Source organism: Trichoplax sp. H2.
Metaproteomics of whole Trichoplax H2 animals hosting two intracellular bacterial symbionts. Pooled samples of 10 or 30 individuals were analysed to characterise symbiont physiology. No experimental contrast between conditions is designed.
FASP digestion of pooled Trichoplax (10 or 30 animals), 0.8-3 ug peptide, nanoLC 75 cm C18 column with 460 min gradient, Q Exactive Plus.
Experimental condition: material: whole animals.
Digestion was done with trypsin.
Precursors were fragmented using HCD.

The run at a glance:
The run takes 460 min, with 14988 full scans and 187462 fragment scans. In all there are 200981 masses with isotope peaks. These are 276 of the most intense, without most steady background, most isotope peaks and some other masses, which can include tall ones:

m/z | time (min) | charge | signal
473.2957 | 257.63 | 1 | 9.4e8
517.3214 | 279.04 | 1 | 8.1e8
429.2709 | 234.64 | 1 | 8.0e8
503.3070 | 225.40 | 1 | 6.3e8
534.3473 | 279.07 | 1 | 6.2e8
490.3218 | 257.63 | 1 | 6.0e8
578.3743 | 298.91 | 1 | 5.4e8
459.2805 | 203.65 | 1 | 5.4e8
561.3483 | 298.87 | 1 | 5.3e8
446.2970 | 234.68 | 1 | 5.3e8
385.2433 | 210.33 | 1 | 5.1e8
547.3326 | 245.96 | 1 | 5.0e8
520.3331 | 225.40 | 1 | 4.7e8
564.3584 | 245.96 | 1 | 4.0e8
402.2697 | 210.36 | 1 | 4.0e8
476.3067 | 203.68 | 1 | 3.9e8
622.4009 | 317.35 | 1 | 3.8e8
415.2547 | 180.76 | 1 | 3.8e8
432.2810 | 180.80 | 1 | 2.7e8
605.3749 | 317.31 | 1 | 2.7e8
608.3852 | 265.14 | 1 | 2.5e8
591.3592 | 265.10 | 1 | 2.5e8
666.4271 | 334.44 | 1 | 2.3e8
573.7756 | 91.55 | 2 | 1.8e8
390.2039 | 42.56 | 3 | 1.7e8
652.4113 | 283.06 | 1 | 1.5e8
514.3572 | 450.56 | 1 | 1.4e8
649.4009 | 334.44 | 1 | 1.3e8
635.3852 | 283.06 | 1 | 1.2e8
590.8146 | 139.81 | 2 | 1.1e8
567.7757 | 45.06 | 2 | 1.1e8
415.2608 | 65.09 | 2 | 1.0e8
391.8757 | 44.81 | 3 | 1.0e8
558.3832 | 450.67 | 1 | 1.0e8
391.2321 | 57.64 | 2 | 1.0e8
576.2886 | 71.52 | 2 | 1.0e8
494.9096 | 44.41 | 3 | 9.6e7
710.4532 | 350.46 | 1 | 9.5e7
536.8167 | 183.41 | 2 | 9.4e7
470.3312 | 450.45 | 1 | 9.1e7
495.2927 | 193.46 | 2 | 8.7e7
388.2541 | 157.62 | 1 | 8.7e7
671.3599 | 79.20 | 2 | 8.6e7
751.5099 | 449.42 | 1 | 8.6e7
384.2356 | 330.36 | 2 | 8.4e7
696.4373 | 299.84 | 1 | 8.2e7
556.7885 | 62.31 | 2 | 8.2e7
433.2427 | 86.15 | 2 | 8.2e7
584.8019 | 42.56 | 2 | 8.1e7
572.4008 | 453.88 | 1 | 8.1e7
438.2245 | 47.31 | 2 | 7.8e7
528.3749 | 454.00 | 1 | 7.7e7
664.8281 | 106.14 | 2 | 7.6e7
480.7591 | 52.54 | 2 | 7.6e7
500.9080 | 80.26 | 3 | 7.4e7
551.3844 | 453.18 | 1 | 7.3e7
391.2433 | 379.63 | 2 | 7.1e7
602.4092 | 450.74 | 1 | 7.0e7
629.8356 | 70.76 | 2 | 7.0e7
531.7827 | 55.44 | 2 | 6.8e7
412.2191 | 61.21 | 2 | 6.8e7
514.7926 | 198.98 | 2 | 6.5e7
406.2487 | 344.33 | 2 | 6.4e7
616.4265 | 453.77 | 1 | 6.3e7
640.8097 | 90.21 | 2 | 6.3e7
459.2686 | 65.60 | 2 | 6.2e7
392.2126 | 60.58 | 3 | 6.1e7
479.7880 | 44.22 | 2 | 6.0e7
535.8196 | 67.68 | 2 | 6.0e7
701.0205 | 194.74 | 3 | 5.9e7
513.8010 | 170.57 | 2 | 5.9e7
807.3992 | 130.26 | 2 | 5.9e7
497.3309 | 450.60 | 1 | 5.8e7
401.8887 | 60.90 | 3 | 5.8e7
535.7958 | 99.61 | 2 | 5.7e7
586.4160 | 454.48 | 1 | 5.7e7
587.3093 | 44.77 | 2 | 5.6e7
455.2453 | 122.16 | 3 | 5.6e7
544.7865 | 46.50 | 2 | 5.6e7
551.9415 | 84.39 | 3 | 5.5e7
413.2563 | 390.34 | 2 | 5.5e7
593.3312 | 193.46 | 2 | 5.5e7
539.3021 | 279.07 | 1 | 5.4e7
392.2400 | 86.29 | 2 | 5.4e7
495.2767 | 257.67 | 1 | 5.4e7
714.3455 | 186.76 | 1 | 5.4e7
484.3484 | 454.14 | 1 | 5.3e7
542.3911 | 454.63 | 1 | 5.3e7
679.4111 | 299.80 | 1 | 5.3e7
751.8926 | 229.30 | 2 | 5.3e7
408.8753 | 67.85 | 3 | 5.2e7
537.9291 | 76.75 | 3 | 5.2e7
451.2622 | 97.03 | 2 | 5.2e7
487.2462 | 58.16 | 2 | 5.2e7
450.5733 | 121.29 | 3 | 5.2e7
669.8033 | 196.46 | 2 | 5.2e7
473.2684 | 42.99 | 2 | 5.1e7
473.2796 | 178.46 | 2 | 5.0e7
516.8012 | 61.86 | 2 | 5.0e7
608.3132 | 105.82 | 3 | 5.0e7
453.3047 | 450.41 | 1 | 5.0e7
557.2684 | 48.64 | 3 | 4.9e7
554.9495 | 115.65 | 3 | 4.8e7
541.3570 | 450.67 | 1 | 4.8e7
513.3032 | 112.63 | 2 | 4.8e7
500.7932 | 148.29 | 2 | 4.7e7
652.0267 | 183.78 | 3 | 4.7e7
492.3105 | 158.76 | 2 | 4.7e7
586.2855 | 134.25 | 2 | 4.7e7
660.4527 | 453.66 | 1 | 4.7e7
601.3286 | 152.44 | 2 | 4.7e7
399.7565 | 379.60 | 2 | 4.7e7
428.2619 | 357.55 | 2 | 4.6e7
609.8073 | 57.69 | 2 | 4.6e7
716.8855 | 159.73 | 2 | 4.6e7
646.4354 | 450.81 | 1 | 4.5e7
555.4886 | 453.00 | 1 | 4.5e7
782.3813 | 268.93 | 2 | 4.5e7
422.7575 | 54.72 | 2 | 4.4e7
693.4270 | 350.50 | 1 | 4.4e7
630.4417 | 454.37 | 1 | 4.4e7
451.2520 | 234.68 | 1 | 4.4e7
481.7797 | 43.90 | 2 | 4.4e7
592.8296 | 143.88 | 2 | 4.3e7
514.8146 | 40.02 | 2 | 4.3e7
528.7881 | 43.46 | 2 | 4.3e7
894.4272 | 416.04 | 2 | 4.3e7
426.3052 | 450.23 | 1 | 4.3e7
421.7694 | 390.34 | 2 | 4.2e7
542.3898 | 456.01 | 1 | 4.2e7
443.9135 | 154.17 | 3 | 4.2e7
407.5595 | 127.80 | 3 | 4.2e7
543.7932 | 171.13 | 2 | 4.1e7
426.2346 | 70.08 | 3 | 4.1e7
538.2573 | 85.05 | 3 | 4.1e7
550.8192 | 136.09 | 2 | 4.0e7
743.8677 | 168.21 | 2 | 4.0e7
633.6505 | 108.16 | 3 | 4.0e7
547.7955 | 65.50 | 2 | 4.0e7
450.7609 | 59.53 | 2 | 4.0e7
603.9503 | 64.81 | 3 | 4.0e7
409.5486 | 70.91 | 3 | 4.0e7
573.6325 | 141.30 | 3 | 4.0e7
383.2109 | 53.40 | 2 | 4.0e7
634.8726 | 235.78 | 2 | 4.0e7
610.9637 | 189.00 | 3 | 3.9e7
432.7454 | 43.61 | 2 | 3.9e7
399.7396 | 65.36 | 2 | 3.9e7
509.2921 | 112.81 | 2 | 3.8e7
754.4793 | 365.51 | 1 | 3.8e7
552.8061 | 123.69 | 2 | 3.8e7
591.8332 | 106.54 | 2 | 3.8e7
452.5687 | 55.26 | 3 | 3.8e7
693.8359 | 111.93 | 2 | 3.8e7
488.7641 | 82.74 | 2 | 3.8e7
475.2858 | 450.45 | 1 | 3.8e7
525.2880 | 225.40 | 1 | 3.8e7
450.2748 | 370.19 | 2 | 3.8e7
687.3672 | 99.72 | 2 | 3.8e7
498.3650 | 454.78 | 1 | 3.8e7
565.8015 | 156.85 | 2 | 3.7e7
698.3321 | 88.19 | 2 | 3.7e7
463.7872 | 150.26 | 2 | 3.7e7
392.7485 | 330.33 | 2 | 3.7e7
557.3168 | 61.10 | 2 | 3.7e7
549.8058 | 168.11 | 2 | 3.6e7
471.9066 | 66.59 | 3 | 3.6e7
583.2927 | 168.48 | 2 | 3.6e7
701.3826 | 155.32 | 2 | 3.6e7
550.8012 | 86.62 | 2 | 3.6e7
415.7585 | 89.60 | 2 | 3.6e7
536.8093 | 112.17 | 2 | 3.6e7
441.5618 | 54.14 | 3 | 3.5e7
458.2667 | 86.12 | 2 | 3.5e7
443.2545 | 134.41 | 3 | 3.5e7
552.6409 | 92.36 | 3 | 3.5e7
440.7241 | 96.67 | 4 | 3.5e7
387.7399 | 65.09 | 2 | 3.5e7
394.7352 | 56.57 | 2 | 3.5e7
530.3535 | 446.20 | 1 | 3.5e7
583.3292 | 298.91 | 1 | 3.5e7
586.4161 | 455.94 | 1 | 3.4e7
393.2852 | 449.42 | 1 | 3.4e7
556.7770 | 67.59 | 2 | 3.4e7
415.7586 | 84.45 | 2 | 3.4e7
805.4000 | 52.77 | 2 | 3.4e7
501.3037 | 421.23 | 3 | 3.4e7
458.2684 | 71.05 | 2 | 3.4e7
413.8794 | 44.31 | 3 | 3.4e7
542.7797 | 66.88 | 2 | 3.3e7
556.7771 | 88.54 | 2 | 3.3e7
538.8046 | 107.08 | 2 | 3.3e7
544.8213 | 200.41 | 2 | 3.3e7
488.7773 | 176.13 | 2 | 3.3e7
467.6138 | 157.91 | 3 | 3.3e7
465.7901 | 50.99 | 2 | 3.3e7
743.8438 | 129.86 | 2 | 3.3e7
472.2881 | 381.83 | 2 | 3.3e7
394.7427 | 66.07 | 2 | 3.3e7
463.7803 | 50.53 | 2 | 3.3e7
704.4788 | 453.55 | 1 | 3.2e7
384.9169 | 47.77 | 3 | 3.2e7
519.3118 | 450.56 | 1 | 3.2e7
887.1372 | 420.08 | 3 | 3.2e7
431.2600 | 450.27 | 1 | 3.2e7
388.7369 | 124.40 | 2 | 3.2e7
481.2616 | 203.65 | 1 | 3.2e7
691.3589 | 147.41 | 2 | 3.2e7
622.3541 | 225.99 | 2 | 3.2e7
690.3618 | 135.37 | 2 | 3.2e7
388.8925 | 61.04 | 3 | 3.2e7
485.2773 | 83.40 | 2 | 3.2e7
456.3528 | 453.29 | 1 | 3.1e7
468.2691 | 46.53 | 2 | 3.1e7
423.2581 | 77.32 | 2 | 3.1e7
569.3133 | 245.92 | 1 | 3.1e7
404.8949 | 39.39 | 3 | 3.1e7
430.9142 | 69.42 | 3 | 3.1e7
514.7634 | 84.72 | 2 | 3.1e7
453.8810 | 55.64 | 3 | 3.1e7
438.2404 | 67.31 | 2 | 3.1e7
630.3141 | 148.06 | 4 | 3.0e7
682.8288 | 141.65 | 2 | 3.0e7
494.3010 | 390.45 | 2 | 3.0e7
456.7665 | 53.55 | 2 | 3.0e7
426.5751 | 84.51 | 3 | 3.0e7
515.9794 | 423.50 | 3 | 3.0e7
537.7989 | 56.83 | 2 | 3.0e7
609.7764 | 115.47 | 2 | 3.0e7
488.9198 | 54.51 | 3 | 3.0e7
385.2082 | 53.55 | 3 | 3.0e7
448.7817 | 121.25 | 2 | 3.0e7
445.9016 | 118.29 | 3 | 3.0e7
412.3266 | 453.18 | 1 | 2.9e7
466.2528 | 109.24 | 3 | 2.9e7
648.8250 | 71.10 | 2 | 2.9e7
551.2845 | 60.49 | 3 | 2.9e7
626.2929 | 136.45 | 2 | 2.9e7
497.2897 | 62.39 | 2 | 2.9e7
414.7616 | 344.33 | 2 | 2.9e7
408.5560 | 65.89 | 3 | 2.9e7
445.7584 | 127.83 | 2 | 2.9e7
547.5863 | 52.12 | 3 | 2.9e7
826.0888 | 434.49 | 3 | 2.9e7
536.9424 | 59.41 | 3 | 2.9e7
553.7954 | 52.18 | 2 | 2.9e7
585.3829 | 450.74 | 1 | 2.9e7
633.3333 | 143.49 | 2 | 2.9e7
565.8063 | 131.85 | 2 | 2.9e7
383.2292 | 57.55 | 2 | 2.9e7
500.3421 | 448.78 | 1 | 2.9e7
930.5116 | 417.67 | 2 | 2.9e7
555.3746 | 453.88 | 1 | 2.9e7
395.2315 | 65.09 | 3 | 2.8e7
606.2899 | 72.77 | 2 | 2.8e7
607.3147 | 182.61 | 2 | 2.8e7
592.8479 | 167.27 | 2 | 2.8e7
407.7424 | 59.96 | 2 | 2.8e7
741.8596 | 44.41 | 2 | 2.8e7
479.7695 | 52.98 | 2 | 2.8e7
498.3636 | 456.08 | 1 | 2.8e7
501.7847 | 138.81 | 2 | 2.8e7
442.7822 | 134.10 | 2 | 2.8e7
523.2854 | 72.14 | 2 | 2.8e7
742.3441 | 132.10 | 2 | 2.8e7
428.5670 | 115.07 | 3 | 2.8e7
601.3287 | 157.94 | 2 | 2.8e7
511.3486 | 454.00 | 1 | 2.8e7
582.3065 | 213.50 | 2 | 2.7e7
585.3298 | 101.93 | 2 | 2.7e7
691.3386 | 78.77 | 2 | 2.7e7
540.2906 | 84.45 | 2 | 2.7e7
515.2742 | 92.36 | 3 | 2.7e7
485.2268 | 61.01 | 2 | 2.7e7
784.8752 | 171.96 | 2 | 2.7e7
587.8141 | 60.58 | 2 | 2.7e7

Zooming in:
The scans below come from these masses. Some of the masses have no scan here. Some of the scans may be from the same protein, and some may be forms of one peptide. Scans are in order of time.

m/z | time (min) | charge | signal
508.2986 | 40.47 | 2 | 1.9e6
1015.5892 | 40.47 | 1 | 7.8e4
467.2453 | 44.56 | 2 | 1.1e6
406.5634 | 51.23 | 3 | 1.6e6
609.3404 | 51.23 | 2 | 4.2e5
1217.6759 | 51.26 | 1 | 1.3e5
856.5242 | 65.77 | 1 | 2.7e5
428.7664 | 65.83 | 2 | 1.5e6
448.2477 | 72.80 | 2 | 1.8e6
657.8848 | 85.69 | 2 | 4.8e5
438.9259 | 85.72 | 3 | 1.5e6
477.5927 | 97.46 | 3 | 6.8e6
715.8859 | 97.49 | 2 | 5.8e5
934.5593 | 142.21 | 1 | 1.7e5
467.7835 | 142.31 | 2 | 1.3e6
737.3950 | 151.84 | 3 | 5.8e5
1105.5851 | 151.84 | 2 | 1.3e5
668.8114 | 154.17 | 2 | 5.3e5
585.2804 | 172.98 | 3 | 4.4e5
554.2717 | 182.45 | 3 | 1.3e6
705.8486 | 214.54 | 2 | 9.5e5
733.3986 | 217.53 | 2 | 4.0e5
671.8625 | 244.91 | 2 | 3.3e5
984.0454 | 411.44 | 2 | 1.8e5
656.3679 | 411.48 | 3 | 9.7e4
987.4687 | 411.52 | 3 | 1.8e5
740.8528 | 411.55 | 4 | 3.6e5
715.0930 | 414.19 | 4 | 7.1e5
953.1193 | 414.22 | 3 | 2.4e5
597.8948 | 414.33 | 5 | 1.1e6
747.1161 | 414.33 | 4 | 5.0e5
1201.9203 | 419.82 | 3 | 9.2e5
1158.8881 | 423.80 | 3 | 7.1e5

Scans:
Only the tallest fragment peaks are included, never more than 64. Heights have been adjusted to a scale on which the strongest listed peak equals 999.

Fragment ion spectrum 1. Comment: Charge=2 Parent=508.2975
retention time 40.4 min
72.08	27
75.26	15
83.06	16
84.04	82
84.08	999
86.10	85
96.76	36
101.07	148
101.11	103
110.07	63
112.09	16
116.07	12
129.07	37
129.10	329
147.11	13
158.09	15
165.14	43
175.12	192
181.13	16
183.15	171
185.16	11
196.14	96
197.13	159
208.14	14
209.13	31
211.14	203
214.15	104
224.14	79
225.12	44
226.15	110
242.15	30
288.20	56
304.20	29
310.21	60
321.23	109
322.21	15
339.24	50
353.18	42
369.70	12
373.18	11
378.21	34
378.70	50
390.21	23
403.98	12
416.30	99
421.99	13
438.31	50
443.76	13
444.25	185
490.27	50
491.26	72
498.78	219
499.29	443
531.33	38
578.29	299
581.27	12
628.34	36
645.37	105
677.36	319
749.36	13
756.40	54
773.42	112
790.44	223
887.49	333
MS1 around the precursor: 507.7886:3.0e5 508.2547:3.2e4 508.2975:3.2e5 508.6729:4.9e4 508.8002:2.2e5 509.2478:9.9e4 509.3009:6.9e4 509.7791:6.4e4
Likeliest peptide: KPLVSTSQR (99%)
Peak identities: 72.08: immonium V | 84.04: immonium Q-NH3 | 84.08: immonium K-NH3 | 86.10: immonium L/I | 101.07: immonium Q | 101.11: a1 | 112.09: immonium R-NH3 | 158.09: y1-NH3 | 175.12: y1 | 208.14: b2-H2O | 209.13: b2-NH3 | 211.14: b4-NH3++ | 226.15: b2 | 310.21: internal PLV | 321.23: b3-H2O | 322.21: b3-NH3 | 339.24: b3 | 373.18: y3-NH3 | 390.21: y3 | 438.31: b4 | 444.25: y8++ | 491.26: y4 | 578.29: y5 | 677.36: y6 | 790.44: y7 | 887.49: y8

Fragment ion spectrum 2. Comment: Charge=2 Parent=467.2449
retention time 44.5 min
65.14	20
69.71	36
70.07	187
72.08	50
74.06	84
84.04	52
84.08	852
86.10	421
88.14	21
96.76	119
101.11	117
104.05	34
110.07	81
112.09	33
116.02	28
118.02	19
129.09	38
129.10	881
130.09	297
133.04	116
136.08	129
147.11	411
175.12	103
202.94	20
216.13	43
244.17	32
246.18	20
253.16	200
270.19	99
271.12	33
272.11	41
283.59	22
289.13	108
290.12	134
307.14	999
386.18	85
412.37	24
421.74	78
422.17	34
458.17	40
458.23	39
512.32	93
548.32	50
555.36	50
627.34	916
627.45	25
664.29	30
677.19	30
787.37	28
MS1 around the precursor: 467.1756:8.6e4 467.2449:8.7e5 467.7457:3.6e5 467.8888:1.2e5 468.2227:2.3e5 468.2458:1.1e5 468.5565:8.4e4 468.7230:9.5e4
Likeliest peptide: IRIEDC[Carbamidomethyl]K (98%)
Peak identities: 84.04: immonium E-H2O | 84.08: immonium K-NH3 | 86.10: immonium L/I | 101.11: immonium K | 112.09: immonium R-NH3 | 129.10: y1-H2O | 130.09: y1-NH3 | 133.04: immonium C(cam) | 147.11: y1 | 253.16: b2-NH3 | 270.19: b2 | 289.13: y2-H2O | 290.12: y2-NH3 | 307.14: y2 | 422.17: y3 | 512.32: b4 | 627.34: b5 | 664.29: y5 | 787.37: b6

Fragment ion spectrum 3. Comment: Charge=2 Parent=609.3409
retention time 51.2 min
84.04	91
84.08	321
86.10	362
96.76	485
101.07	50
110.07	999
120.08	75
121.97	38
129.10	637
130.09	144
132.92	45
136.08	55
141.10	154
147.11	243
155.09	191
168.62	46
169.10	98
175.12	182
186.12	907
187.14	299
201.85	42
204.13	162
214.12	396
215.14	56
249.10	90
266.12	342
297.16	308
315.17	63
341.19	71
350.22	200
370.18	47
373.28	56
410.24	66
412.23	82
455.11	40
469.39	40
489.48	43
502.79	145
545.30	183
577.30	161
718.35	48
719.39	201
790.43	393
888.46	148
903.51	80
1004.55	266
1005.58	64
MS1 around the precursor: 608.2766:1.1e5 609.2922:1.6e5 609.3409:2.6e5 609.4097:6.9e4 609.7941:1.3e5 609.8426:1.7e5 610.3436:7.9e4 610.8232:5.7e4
Likeliest peptide: NVTIAGHLAHGK (99%)
Peak identities: 84.08: immonium K-NH3 | 86.10: immonium L/I | 110.07: immonium H | 129.10: y1-H2O | 130.09: y1-NH3 | 147.11: y1 | 186.12: a2 | 187.14: internal TI-CO | 204.13: y2 | 214.12: b2 | 215.14: internal TI | 266.12: internal AGH | 297.16: b3-H2O | 315.17: b3 | 341.19: y3 | 410.24: b4-H2O | 412.23: y4 | 502.79: y10++ | 719.39: y7 | 790.43: y8 | 903.51: y9 | 1004.55: y10

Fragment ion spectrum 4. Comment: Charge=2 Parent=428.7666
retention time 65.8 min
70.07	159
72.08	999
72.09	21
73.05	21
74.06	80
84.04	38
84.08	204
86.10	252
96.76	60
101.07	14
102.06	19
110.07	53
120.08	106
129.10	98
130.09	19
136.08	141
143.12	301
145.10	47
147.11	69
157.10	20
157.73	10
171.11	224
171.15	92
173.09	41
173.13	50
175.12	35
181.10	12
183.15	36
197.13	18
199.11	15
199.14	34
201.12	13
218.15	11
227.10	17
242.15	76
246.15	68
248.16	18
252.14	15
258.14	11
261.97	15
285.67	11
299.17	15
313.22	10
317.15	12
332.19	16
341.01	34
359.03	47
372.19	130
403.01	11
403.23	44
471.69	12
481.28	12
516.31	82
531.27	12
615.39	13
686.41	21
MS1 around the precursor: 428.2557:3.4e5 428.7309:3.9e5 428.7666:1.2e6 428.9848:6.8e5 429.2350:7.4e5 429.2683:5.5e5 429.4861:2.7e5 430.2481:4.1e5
Likeliest peptide: VAAVLANAK (99%)
Peak identities: 72.08: immonium V | 84.08: immonium K-NH3 | 86.10: immonium L/I | 129.10: y1-H2O | 130.09: y1-NH3 | 143.12: a2 | 147.11: y1 | 171.11: b2 | 201.12: y2-NH3 | 218.15: y2 | 242.15: b3 | 299.17: internal LAN | 332.19: y3 | 403.23: y4 | 516.31: y5 | 615.39: y6 | 686.41: y7

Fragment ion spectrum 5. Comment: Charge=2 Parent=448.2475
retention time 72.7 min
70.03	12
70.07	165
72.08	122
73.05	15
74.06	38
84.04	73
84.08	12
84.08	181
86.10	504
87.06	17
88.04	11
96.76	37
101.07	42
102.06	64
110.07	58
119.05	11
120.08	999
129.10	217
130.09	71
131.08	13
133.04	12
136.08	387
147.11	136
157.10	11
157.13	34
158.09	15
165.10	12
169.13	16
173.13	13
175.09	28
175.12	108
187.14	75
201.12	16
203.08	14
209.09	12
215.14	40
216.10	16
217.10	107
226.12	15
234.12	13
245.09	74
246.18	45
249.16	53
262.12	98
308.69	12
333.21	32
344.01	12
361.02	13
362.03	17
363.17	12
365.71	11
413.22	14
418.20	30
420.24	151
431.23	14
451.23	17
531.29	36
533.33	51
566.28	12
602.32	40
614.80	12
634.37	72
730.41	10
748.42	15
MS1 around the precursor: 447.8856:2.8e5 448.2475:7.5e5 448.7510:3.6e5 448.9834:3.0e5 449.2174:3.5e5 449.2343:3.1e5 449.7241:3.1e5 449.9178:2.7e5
Likeliest peptide: FNTISSVK (99%)
Peak identities: 72.08: immonium V | 74.06: immonium T | 84.08: immonium K-NH3 | 86.10: immonium L/I | 87.06: immonium N | 120.08: immonium F | 129.10: y1-H2O | 130.09: y1-NH3 | 147.11: y1 | 173.13: internal IS-CO | 187.14: internal TI-CO | 201.12: internal IS | 215.14: internal TI | 216.10: internal NT | 234.12: a2 | 245.09: b2-NH3 | 246.18: y2 | 262.12: b2 | 308.69: y6-H2O++ | 333.21: y3 | 363.17: b3 | 365.71: y7-H2O++ | 420.24: y4 | 533.33: y5 | 634.37: y6 | 730.41: y7-H2O | 748.42: y7

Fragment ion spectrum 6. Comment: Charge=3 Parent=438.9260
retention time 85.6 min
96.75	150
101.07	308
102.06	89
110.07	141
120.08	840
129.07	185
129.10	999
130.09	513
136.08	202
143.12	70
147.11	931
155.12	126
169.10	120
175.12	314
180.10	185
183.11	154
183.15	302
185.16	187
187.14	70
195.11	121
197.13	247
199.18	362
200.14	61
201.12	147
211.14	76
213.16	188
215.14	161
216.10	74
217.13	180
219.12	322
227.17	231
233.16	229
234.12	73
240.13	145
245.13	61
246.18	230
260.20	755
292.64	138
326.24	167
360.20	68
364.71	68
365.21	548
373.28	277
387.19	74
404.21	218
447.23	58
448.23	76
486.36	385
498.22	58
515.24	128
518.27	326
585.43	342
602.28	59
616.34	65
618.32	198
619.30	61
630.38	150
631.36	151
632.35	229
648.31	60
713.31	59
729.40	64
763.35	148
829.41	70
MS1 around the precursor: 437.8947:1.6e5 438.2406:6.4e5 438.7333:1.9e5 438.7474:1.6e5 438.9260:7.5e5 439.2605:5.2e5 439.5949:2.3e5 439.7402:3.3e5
Likeliest peptide: KEEQSQVIILK (99%)
Peak identities: 101.07: immonium Q | 102.06: immonium E | 129.10: y1-H2O | 130.09: y1-NH3 | 147.11: y1 | 187.14: y3++ | 240.13: b2-H2O | 260.20: y2 | 292.64: b5-H2O++ | 326.24: internal VII | 373.28: y3 | 387.19: b3 | 486.36: y4 | 498.22: b4-NH3 | 515.24: b4 | 585.43: y5 | 602.28: b5 | 713.31: b6-NH3 | 829.41: b7

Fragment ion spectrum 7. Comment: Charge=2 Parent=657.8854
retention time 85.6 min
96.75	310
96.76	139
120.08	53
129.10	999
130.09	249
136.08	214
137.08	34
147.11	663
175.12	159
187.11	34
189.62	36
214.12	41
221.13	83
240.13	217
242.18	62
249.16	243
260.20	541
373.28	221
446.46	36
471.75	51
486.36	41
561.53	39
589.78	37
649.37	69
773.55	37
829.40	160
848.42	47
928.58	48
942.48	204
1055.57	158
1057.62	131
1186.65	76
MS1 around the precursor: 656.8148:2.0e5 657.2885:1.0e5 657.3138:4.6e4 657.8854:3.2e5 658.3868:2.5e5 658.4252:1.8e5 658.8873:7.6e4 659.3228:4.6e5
Same neutral mass as scan 6, in a different charge state and at about the same time. The peaks in common include scan 6's b7, y1, y2, y3 and y4.
Likeliest peptide: KEEQSQVIILK (99%)
Peak identities: 129.10: y1-H2O | 130.09: y1-NH3 | 147.11: y1 | 240.13: b2-H2O | 242.18: y2-H2O | 260.20: y2 | 373.28: y3 | 471.75: b8++ | 486.36: y4 | 649.37: precursor-NH3++ | 829.40: b7 | 928.58: y8 | 942.48: b8 | 1055.57: b9 | 1057.62: y9 | 1186.65: y10

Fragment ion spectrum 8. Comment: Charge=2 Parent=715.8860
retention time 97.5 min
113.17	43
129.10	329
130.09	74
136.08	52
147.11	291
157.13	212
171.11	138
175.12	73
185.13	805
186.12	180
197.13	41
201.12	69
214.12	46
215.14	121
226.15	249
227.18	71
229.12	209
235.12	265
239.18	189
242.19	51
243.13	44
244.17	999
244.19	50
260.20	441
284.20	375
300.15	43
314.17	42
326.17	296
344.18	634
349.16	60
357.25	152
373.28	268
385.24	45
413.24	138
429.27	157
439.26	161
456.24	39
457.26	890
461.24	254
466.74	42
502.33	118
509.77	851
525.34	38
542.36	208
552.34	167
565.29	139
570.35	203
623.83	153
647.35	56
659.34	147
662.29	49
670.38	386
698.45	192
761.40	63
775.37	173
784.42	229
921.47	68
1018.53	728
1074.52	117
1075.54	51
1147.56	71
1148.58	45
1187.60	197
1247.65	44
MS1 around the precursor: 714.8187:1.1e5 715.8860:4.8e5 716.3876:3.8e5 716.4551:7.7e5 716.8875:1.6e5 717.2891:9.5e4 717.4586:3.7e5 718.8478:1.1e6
Likeliest peptide: IAVEPHNPSELPK (99%)
Peak identities: 129.10: y1-H2O | 130.09: y1-NH3 | 147.11: y1 | 157.13: a2 | 171.11: internal AV | 185.13: b2 | 201.12: internal VE-CO | 215.14: internal EL-CO | 226.15: y2-H2O | 229.12: internal VE | 235.12: internal PH | 243.13: internal EL | 244.17: y2 | 284.20: b3 | 300.15: internal AVE | 326.17: internal VEP | 349.16: internal PHN | 357.25: y3 | 385.24: a4 | 413.24: b4 | 461.24: y8++ | 509.77: y9++ | 565.29: y10-H2O++ | 623.83: y11++ | 647.35: b6 | 659.34: y12++ | 662.29: internal PHNPSE | 670.38: y6 | 761.40: b7 | 784.42: y7 | 921.47: y8 | 1018.53: y9 | 1074.52: b10 | 1187.60: b11

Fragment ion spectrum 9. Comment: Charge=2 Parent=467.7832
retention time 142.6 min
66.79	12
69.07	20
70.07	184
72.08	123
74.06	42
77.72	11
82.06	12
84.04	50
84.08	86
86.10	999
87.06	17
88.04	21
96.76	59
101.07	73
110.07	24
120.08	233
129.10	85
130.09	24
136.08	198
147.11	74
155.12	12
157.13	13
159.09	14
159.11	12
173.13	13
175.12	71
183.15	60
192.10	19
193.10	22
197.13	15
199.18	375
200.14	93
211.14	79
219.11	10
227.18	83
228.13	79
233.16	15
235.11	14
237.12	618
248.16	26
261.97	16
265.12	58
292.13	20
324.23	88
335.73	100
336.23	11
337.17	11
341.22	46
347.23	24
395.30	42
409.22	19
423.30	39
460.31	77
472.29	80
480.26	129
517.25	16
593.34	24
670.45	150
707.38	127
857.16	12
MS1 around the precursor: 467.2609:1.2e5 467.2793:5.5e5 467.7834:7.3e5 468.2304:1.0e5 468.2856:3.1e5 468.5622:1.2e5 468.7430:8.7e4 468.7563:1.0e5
Likeliest peptide: TYPLLVTK (98%)
Peak identities: 70.07: immonium P | 72.08: immonium V | 74.06: a1 | 84.08: immonium K-NH3 | 86.10: immonium L/I | 129.10: y1-H2O | 130.09: y1-NH3 | 136.08: immonium Y | 147.11: y1 | 183.15: internal PL-CO | 199.18: internal LL-CO | 211.14: internal PL | 227.18: internal LL | 237.12: a2 | 248.16: y2 | 265.12: b2 | 324.23: internal PLL | 335.73: y6++ | 347.23: y3 | 423.30: internal PLLV | 460.31: y4 | 670.45: y6

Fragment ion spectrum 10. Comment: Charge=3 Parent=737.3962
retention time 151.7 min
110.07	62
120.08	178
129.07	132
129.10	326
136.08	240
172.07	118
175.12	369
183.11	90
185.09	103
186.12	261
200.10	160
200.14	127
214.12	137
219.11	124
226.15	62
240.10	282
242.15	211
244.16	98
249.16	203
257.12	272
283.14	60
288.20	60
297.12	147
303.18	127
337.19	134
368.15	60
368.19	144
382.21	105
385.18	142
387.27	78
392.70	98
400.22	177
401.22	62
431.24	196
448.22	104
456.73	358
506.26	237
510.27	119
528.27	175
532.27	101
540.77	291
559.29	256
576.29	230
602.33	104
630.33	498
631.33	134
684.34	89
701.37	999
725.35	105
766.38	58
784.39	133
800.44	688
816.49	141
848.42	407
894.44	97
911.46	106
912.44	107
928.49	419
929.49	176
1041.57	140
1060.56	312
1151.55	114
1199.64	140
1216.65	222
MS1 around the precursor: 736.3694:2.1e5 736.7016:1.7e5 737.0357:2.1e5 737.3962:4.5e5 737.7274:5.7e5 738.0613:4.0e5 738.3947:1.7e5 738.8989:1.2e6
Likeliest peptide: QATVQQQQVSALQVAAQQQR (99%)
Peak identities: 175.12: y1 | 200.10: b2 | 242.15: internal LQ | 257.12: internal QQ | 283.14: b3-H2O | 303.18: y2 | 382.21: b4-H2O | 385.18: internal QQQ | 400.22: b4 | 431.24: y3 | 510.27: b5-H2O | 528.27: b5 | 559.29: y4 | 630.33: y5 | 684.34: y6-NH3 | 701.37: y6 | 766.38: b7-H2O | 784.39: b7 | 800.44: y7 | 894.44: b8-H2O | 911.46: y8-NH3 | 912.44: b8 | 928.49: y8 | 1041.57: y9 | 1199.64: y11

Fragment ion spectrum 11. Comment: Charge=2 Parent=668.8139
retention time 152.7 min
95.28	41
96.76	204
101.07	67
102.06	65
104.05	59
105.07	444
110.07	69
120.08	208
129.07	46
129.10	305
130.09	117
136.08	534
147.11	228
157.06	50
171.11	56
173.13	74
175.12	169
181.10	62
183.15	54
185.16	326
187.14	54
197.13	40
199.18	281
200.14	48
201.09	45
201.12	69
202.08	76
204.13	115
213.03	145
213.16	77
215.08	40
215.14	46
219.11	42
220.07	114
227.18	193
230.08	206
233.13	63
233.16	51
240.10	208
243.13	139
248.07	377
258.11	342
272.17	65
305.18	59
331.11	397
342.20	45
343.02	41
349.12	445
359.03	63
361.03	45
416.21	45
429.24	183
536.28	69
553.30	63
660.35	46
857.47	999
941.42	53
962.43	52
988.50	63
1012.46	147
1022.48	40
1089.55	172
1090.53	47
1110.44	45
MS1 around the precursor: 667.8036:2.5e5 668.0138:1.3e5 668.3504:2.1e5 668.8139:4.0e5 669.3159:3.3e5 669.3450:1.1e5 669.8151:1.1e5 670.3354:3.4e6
Likeliest peptide: SC[Carbamidomethyl]TMPLDNITGK (99%)
Peak identities: 104.05: immonium M | 129.10: y1-H2O | 130.09: y1-NH3 | 147.11: y1 | 204.13: y2 | 220.07: a2 | 248.07: b2 | 305.18: y3 | 331.11: b3-H2O | 349.12: b3 | 429.24: y8++ | 536.28: y10-H2O++ | 553.30: internal PLDNI | 857.47: y8 | 1089.55: y10

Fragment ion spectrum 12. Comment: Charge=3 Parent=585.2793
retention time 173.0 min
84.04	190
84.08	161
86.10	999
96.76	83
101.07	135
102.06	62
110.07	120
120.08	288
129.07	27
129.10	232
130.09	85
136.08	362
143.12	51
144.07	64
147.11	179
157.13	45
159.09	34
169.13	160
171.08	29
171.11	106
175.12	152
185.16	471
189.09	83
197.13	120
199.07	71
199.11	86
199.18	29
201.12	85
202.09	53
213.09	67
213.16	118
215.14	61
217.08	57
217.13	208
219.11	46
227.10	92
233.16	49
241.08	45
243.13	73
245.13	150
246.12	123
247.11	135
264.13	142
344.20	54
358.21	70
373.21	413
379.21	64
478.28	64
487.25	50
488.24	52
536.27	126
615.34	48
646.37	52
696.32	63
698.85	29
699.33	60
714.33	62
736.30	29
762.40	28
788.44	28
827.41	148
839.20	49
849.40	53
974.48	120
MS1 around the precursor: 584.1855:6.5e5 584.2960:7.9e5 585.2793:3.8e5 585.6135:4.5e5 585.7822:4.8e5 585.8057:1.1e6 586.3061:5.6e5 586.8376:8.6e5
Likeliest peptide: QYPTQDATSFHVFGR (90%)
Peak identities: 84.04: immonium Q-NH3 | 101.07: a1 | 110.07: immonium H | 120.08: immonium F | 136.08: immonium Y | 175.12: y1 | 264.13: a2 | 379.21: y3 | 478.28: y4 | 488.24: y13+++ | 615.34: y5 | 762.40: y6
Likely interfering peptide: VPFLEPDPEK [z=2] - 147.11: y1 | 197.13: b2 | 344.20: b3 | 373.21: y3 | 714.33: y6 | 827.41: y7 | 974.48: y8

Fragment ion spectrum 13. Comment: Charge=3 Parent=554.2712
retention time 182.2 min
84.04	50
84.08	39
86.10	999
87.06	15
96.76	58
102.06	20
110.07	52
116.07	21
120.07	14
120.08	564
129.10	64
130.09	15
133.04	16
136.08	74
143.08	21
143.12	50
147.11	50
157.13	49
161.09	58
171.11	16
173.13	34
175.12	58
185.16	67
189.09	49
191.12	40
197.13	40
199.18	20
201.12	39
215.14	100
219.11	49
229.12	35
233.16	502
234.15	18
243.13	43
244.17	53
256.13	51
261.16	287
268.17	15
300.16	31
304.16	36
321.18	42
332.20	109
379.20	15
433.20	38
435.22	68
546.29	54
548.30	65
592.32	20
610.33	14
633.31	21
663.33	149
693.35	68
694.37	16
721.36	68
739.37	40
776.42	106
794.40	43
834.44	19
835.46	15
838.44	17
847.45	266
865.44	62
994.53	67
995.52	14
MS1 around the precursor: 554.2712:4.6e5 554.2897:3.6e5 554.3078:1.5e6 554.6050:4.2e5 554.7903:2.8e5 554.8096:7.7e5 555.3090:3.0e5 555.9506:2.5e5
Likeliest peptide: TSLVDC[Carbamidomethyl]FVEQTHPK (99%)
Peak identities: 84.04: immonium E-H2O | 84.08: immonium K-NH3 | 86.10: immonium L/I | 102.06: immonium E | 110.07: immonium H | 120.08: immonium F | 129.10: y1-H2O | 130.09: y1-NH3 | 133.04: immonium C(cam) | 147.11: y1 | 161.09: a2 | 189.09: b2 | 191.12: y3++ | 244.17: y2 | 592.32: y5-H2O | 610.33: y5 | 721.36: y6-H2O | 739.37: y6 | 838.44: y7
Likely interfering peptide: IFAIDINSSK [z=2] - 234.15: y2 | 261.16: b2 | 321.18: y3 | 332.20: b3 | 435.22: y4 | 548.30: y5 | 663.33: y6 | 776.42: y7 | 847.45: y8

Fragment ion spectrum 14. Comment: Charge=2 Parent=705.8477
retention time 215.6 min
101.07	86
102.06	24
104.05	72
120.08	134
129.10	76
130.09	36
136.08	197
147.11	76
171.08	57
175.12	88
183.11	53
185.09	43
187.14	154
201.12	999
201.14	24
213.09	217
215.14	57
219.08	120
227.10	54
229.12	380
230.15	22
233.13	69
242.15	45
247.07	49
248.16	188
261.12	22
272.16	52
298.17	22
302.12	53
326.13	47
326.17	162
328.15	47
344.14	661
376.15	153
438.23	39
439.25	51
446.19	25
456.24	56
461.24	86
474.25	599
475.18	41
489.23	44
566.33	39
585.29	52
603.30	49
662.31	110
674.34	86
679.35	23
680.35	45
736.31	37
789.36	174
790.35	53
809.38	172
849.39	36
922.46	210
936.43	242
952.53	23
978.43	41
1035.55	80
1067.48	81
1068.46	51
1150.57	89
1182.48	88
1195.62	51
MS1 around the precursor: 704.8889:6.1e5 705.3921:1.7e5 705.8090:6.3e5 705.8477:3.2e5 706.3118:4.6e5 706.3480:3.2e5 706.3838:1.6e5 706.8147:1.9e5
Likeliest peptide: YPDILFTEQER (99%)
Peak identities: 101.07: immonium Q | 102.06: immonium E | 120.08: immonium F | 136.08: immonium Y | 175.12: y1 | 233.13: a2 | 261.12: b2 | 376.15: b3 | 461.24: a4 | 489.23: b4 | 662.31: y5 | 809.38: y6 | 922.46: y7 | 1035.55: y8 | 1150.57: y9

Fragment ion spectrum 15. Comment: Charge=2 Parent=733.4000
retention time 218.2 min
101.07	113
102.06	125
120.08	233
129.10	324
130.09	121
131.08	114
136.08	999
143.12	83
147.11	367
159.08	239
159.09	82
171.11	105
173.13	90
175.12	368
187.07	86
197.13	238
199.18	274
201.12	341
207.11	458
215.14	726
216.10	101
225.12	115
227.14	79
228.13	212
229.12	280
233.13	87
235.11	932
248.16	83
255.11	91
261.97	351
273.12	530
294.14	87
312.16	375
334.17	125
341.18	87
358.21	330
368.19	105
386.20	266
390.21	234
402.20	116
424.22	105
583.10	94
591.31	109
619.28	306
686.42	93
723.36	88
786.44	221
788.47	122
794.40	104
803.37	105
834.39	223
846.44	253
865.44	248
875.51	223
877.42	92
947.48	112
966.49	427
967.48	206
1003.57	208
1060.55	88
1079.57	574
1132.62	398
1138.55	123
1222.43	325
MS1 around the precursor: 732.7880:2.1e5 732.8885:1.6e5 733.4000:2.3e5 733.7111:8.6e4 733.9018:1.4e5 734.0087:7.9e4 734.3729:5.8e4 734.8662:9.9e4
Likeliest peptide: YAVEQSVQSLLTK (99%)
Peak identities: 101.07: immonium Q | 102.06: immonium E | 129.10: y1-H2O | 130.09: y1-NH3 | 136.08: immonium Y | 147.11: y1 | 207.11: a2 | 235.11: b2 | 248.16: y2 | 334.17: b3 | 402.20: internal SVQS | 875.51: y8 | 1003.57: y9 | 1132.62: y10
Likely interfering peptide: SAGGIITAADLANYK [z=2] - 159.08: b2 | 216.10: b3 | 273.12: b4 | 386.20: b5 | 424.22: y3 | 794.40: y7 | 865.44: y8 | 1079.57: y10

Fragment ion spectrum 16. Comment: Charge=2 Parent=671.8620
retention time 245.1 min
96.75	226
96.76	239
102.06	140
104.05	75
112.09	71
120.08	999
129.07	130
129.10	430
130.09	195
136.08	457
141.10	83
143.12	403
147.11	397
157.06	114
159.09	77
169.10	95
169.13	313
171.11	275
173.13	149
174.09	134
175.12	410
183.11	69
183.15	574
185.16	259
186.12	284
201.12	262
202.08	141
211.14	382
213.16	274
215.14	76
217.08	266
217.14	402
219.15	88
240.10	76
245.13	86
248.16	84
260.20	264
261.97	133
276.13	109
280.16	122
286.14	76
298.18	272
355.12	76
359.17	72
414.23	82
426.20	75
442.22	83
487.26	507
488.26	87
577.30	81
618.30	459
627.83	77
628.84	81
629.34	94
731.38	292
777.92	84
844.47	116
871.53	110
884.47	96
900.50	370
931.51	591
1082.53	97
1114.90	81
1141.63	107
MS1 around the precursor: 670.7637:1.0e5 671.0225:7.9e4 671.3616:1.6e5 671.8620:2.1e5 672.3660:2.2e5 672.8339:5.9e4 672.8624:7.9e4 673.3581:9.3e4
Likeliest peptide: NSPLSLIMPNTR (99%)
Peak identities: 104.05: immonium M | 112.09: immonium R-NH3 | 174.09: a2 | 175.12: y1 | 202.08: b2 | 280.16: internal SPL-H2O | 298.18: internal SPL | 487.26: y4 | 618.30: y5 | 731.38: y6 | 844.47: y7 | 931.51: y8 | 1141.63: y10

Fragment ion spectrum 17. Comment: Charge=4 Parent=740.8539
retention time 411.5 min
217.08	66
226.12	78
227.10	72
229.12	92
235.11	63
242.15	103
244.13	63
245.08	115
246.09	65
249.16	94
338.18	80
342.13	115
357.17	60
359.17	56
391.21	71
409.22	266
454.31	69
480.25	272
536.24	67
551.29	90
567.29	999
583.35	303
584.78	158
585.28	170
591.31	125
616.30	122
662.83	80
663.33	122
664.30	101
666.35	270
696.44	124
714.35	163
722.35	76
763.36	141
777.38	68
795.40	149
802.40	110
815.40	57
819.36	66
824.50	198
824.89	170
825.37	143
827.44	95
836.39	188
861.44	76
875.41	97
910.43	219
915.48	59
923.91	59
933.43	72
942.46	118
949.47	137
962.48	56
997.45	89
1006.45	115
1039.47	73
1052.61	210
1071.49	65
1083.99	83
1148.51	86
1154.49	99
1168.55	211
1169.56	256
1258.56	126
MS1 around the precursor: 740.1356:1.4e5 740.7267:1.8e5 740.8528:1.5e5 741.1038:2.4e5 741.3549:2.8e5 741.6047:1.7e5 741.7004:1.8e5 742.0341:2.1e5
Likeliest peptide: DKSFIMNIFDTPGHVNFSDEVSAAYR (99%)
Peak identities: 217.08: internal DT | 226.12: b2-H2O | 227.10: b2-NH3 | 229.12: internal EV | 235.11: internal SF | 244.13: b2 | 245.08: internal DE | 246.09: internal MN | 338.18: y2 | 359.17: internal IMN | 391.21: y3-H2O | 409.22: y3 | 480.25: y4 | 567.29: y5 | 591.31: b5 | 666.35: y6 | 722.35: b6 | 777.38: y7-H2O | 795.40: y7 | 819.36: b7-NH3 | 824.89: y15++ | 836.39: b7 | 875.41: y16++ | 910.43: y8 | 923.91: y17-H2O++ | 949.47: b8 | 997.45: y9 | 1006.45: y18++ | 1258.56: y11

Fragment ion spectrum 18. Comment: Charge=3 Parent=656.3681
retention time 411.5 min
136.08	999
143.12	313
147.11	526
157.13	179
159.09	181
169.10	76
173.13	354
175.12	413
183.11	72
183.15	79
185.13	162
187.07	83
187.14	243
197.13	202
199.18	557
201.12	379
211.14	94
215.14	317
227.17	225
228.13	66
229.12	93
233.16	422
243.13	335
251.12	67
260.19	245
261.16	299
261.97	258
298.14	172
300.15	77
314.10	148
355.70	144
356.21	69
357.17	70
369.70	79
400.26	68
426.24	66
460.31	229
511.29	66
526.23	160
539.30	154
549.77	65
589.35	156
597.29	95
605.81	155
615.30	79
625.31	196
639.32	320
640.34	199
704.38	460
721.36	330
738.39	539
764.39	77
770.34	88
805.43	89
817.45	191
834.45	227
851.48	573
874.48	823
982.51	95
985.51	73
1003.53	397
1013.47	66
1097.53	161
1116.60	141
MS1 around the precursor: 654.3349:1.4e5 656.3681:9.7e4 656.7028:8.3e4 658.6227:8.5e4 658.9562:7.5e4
Likeliest peptide: IPAGNWVLIEGIDESIIK (99%)
Peak identities: 147.11: y1 | 159.09: immonium W | 183.15: a2 | 187.14: y3++ | 211.14: b2 | 260.19: y2 | 300.15: internal IEG | 460.31: y4 | 526.23: internal PAGNW | 589.35: y5 | 625.31: internal PAGNWV | 639.32: b6 | 704.38: y6 | 721.36: b7-NH3 | 738.39: b7 | 834.45: b8-NH3 | 851.48: b8 | 874.48: y8 | 985.51: y9-H2O | 1003.53: y9 | 1116.60: y10

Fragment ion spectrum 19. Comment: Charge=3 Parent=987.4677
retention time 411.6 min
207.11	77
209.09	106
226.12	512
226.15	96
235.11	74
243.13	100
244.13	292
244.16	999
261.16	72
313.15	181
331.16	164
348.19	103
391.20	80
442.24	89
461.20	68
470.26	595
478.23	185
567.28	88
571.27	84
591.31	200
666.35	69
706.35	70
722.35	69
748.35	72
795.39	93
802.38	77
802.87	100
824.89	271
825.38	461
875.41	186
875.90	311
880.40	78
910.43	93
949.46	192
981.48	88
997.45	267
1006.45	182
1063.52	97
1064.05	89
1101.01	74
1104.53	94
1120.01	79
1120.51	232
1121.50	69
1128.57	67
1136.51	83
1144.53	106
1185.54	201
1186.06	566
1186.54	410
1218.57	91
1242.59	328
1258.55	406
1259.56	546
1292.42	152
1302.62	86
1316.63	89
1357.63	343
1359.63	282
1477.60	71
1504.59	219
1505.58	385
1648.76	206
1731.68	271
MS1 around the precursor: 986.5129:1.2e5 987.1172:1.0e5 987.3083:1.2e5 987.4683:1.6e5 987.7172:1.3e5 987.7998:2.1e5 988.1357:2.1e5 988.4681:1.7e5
The same neutral mass as scan 17, at another charge and at about the same time. The peaks in common include scan 17's y6, y7, y8, y9, y11, y15++, y16++ and y18++.
Likeliest peptide: DKSFIMNIFDTPGHVNFSDEVSAAYR (99%)
Peak identities: 226.12: b2-H2O | 244.13: b2 | 313.15: b3-H2O | 331.16: b3 | 348.19: internal SFI | 461.20: b4-NH3 | 478.23: b4 | 567.28: y5 | 591.31: b5 | 666.35: y6 | 722.35: b6 | 795.39: y7 | 802.38: b14++ | 824.89: y15++ | 825.38: y15++ M+1 | 875.41: y16++ | 875.90: y16++ M+1 | 910.43: y8 | 949.46: b8 | 997.45: y9 | 1006.45: y18++ | 1120.01: y20++ | 1144.53: y10 | 1185.54: y21++ | 1258.55: y11 | 1259.56: y11 M+1 | 1357.63: y12 | 1648.76: y15

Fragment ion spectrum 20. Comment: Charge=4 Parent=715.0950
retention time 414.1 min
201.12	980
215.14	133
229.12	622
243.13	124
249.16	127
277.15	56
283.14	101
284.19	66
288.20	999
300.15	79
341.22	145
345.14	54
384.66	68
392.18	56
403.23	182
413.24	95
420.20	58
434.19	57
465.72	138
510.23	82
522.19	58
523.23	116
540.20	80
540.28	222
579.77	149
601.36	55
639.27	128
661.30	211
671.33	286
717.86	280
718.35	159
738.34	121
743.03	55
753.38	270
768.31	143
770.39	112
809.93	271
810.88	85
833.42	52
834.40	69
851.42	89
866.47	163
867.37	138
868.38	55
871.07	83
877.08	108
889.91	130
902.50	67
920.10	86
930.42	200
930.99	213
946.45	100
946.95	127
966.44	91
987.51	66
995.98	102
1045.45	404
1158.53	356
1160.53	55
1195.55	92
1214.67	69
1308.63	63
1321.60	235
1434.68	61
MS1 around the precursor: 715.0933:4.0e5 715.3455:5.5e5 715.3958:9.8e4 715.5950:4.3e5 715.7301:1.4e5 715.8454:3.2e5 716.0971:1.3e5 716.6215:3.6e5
Likeliest peptide: VEESGEHVVLGTGELYLDC[Carbamidomethyl]VMHDLR (99%)
Peak identities: 201.12: a2 | 215.14: internal EL-CO | 229.12: b2 | 243.13: internal EL | 249.16: internal LY-CO | 277.15: internal LY | 288.20: y2 | 300.15: internal GEL | 345.14: internal GTGE | 384.66: b7++ | 392.18: internal YLD | 403.23: y3 | 434.19: b8++ | 465.72: y7++ | 523.23: y8++ | 540.28: y4 | 579.77: y9++ | 661.30: y10++ | 671.33: y5 | 743.03: y19+++ | 768.31: b7 | 770.39: y6 | 810.88: y13++ | 877.08: y23+++ | 889.91: y15++ | 920.10: y24+++ | 930.42: y7 | 946.45: y16++ | 946.95: y16++ M+1 | 966.44: b9 | 995.98: y17++ | 1045.45: y8 | 1158.53: y9 | 1321.60: y10 | 1434.68: y11

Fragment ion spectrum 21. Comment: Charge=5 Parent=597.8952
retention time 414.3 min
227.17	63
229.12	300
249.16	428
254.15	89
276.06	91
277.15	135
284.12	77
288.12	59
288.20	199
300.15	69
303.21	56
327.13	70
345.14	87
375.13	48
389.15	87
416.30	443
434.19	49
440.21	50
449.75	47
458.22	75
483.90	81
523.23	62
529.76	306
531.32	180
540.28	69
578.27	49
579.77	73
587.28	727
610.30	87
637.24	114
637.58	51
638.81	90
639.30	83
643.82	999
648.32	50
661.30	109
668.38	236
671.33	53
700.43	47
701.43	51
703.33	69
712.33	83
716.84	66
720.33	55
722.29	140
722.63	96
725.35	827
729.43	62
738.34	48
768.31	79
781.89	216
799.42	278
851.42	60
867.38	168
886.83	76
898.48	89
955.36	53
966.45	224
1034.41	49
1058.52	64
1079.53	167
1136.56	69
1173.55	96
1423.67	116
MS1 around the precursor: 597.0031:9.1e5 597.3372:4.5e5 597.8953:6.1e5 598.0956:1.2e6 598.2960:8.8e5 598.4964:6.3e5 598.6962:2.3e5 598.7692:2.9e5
Against scan 20, the neutral mass is about 128.09 Da heavier. Shared peaks include that scan's b2, b7, b8++ and b9. Shifted by that mass: scan 20's y2 to 416.30 (y3 here), y3 to 531.32 (y4 here), y4 to 668.38 (y5 here), y5 to 799.42 (y6 here), y6 to 898.48 (y7 here).
Likeliest peptide: VEESGEHVVLGTGELYLDC[Carbamidomethyl]VMHDLRK (99%)
Peak identities: 229.12: b2 | 249.16: internal LY-CO | 276.06: internal DC[Carbamidomethyl] | 277.15: internal LY | 288.12: internal TGE | 300.15: internal GEL | 303.21: y2 | 345.14: internal GTGE | 375.13: internal DC[Carbamidomethyl]V | 389.15: internal LDC[Carbamidomethyl] | 416.30: y3 | 434.19: b8++ | 449.75: y7++ | 483.90: y11+++ | 529.76: y8++ | 531.32: y4 | 578.27: y9-H2O++ | 587.28: y9++ | 610.30: b12-H2O++ | 638.81: b13-H2O++ | 643.82: y10++ | 668.38: y5 | 703.33: b14-H2O++ | 712.33: b14++ | 716.84: y11-NH3++ | 725.35: y11++ | 768.31: b7 | 781.89: y12++ | 799.42: y6 | 867.38: b8 | 898.48: y7 | 966.45: b9 | 1058.52: y8 | 1079.53: b10 | 1136.56: b11 | 1173.55: y9 | 1423.67: b14

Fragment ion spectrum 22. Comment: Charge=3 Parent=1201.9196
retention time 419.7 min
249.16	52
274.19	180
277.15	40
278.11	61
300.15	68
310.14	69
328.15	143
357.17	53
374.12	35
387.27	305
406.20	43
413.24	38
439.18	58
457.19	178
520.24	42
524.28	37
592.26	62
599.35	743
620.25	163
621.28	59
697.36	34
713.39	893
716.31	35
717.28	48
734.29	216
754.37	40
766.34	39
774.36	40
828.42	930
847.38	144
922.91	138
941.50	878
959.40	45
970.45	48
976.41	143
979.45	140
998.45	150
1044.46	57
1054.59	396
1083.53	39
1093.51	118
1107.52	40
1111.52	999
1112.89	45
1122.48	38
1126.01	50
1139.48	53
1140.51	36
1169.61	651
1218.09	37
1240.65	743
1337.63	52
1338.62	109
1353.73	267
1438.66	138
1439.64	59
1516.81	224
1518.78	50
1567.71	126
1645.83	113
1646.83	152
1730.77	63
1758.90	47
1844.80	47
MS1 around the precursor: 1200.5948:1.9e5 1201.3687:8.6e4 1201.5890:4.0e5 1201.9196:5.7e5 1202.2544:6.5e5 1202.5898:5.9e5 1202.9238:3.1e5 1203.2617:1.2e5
Likeliest peptide: KFTFTEDELPETEYNIEYLADILDNPDLVR via the M+1 peak (99%)
Peak identities: 249.16: internal YL-CO | 274.19: y2 | 277.15: internal YL | 278.11: internal YN | 300.15: internal LAD | 310.14: internal PET-H2O | 328.15: internal PET | 357.17: internal NIE | 374.12: internal EDE | 387.27: y3 | 406.20: y7-NH3++ | 413.24: internal LADI | 457.19: internal PETE | 520.24: internal EYNI | 524.28: b4 | 599.35: y5 | 620.25: internal PETEY | 713.39: y6 | 734.29: internal PETEYN | 754.37: b6 | 828.42: y7 | 922.91: b15++ | 941.50: y8 | 970.45: b16-H2O++ | 979.45: b16++ | 998.45: b8 | 1054.59: y9 | 1083.53: a9 | 1093.51: b9-H2O | 1111.52: b9 | 1169.61: y10 | 1240.65: y11 | 1337.63: b11 | 1338.62: b11 M+1 | 1353.73: y12 | 1438.66: b12 | 1567.71: b13 | 1645.83: y14 | 1646.83: y14 M+1 | 1730.77: b14 | 1758.90: y15 | 1844.80: b15

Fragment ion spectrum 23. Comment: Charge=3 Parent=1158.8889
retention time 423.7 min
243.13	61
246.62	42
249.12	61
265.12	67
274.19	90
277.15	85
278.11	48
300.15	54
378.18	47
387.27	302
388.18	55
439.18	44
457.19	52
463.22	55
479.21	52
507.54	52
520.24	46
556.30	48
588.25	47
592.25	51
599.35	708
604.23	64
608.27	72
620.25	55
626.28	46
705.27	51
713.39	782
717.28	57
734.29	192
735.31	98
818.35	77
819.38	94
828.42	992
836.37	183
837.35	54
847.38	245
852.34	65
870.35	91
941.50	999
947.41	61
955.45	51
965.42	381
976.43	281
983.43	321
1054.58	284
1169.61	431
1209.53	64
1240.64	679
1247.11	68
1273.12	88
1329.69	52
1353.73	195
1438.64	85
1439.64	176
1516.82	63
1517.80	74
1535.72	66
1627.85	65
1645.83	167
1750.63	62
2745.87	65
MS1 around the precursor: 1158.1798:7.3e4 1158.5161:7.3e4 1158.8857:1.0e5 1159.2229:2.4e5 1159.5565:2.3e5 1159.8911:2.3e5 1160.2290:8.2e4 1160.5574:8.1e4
Likeliest peptide: FTFTEDELPETEYNIEYLADILDNPDLVR (99%)
Peak identities: 243.13: internal EL | 249.12: b2 | 274.19: y2 | 277.15: internal YL | 278.11: internal YN | 300.15: internal LAD | 378.18: b3-H2O | 387.27: y3 | 457.19: internal PETE | 463.22: internal YLAD | 479.21: internal TFTE | 520.24: internal EYNI | 599.35: y5 | 608.27: b5-H2O | 620.25: internal PETEY | 626.28: b5 | 713.39: y6 | 734.29: internal PETEYN | 828.42: y7 | 852.34: b7-H2O | 870.35: b7 | 941.50: y8 | 965.42: b8-H2O | 983.43: b8 | 1054.58: y9 | 1169.61: y10 | 1209.53: b10 | 1240.64: y11 | 1353.73: y12 | 1645.83: y14

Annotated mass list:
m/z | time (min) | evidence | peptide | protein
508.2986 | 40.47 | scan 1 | KPLVSTSQR | Tr-type G domain-containing protein (B3RQS2)
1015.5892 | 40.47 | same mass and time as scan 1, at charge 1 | KPLVSTSQR | Tr-type G domain-containing protein (B3RQS2)
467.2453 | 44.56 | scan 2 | IRIEDC[Carbamidomethyl]K | Tr-type G domain-containing protein (B3RQS2)
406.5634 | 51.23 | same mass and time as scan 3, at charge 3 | NVTIAGHLAHGK | Tr-type G domain-containing protein (B3RQS2)
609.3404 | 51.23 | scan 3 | NVTIAGHLAHGK | Tr-type G domain-containing protein (B3RQS2)
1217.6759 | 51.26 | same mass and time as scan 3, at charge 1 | NVTIAGHLAHGK | Tr-type G domain-containing protein (B3RQS2)
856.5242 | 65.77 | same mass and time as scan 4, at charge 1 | VAAVLANAK | RRM domain-containing protein (B3S3J8)
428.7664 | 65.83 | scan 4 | VAAVLANAK | RRM domain-containing protein (B3S3J8)
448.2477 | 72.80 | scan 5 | FNTISSVK | Tr-type G domain-containing protein (B3RQS2)
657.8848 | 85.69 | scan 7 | KEEQSQVIILK | RRM domain-containing protein (B3S3J8)
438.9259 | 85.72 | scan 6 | KEEQSQVIILK | RRM domain-containing protein (B3S3J8)
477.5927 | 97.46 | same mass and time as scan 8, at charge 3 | IAVEPHNPSELPK | Tr-type G domain-containing protein (B3RQS2)
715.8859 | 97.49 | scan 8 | IAVEPHNPSELPK | Tr-type G domain-containing protein (B3RQS2)
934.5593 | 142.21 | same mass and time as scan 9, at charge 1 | TYPLLVTK | Tr-type G domain-containing protein (B3RQS2)
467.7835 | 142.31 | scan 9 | TYPLLVTK | Tr-type G domain-containing protein (B3RQS2)
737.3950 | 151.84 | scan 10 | QATVQQQQVSALQVAAQQQR | RRM domain-containing protein (B3S3J8)
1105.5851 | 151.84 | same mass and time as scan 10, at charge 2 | QATVQQQQVSALQVAAQQQR | RRM domain-containing protein (B3S3J8)
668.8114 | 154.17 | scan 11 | SC[Carbamidomethyl]TMPLDNITGK | RRM domain-containing protein (B3S3J8)
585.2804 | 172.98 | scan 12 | QYPTQDATSFHVFGR | Tr-type G domain-containing protein (B3RQS2)
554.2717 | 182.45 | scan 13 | TSLVDC[Carbamidomethyl]FVEQTHPK | Tr-type G domain-containing protein (B3RQS2)
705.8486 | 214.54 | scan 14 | YPDILFTEQER | Tr-type G domain-containing protein (B3RQS2)
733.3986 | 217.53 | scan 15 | YAVEQSVQSLLTK | RRM domain-containing protein (B3S3J8)
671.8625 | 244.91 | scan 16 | NSPLSLIMPNTR | Tr-type G domain-containing protein (B3RQS2)
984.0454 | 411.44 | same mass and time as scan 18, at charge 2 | IPAGNWVLIEGIDESIIK | Tr-type G domain-containing protein (B3RQS2)
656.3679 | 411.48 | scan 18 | IPAGNWVLIEGIDESIIK | Tr-type G domain-containing protein (B3RQS2)
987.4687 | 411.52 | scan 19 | DKSFIMNIFDTPGHVNFSDEVSAAYR | Tr-type G domain-containing protein (B3RQS2)
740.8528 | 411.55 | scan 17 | DKSFIMNIFDTPGHVNFSDEVSAAYR | Tr-type G domain-containing protein (B3RQS2)
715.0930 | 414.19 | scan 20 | VEESGEHVVLGTGELYLDC[Carbamidomethyl]VMHDLR | Tr-type G domain-containing protein (B3RQS2)
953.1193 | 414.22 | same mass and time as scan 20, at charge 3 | VEESGEHVVLGTGELYLDC[Carbamidomethyl]VMHDLR | Tr-type G domain-containing protein (B3RQS2)
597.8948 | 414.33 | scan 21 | VEESGEHVVLGTGELYLDC[Carbamidomethyl]VMHDLRK | Tr-type G domain-containing protein (B3RQS2)
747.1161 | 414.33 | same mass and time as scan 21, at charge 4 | VEESGEHVVLGTGELYLDC[Carbamidomethyl]VMHDLRK | Tr-type G domain-containing protein (B3RQS2)
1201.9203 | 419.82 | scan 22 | KFTFTEDELPETEYNIEYLADILDNPDLVR via the M+1 peak | Tr-type G domain-containing protein (B3RQS2)
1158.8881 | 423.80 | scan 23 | FTFTEDELPETEYNIEYLADILDNPDLVR | Tr-type G domain-containing protein (B3RQS2)

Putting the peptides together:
- Scans 1, 2, 3, 5, 8, 9, 12, 13, 14, 16, 17, 18, 19, 20, 21, 22 and 23: 16 peptides of Tr-type G domain-containing protein (TRIADDRAFT_22861, B3RQS2, Trichoplax adhaerens). These scans cover residues 101-163, 167-177, 183-220, 360-368, 482-496, 545-562, 583-603 and 614-647 of its 968 residues.
- Scans 4, 6, 7, 10, 11 and 15: 5 peptides of RRM domain-containing protein (TRIADDRAFT_64128, B3S3J8, Trichoplax adhaerens). These scans cover residues 128-160, 291-302, 470-478 and 518-528 of its 620 residues.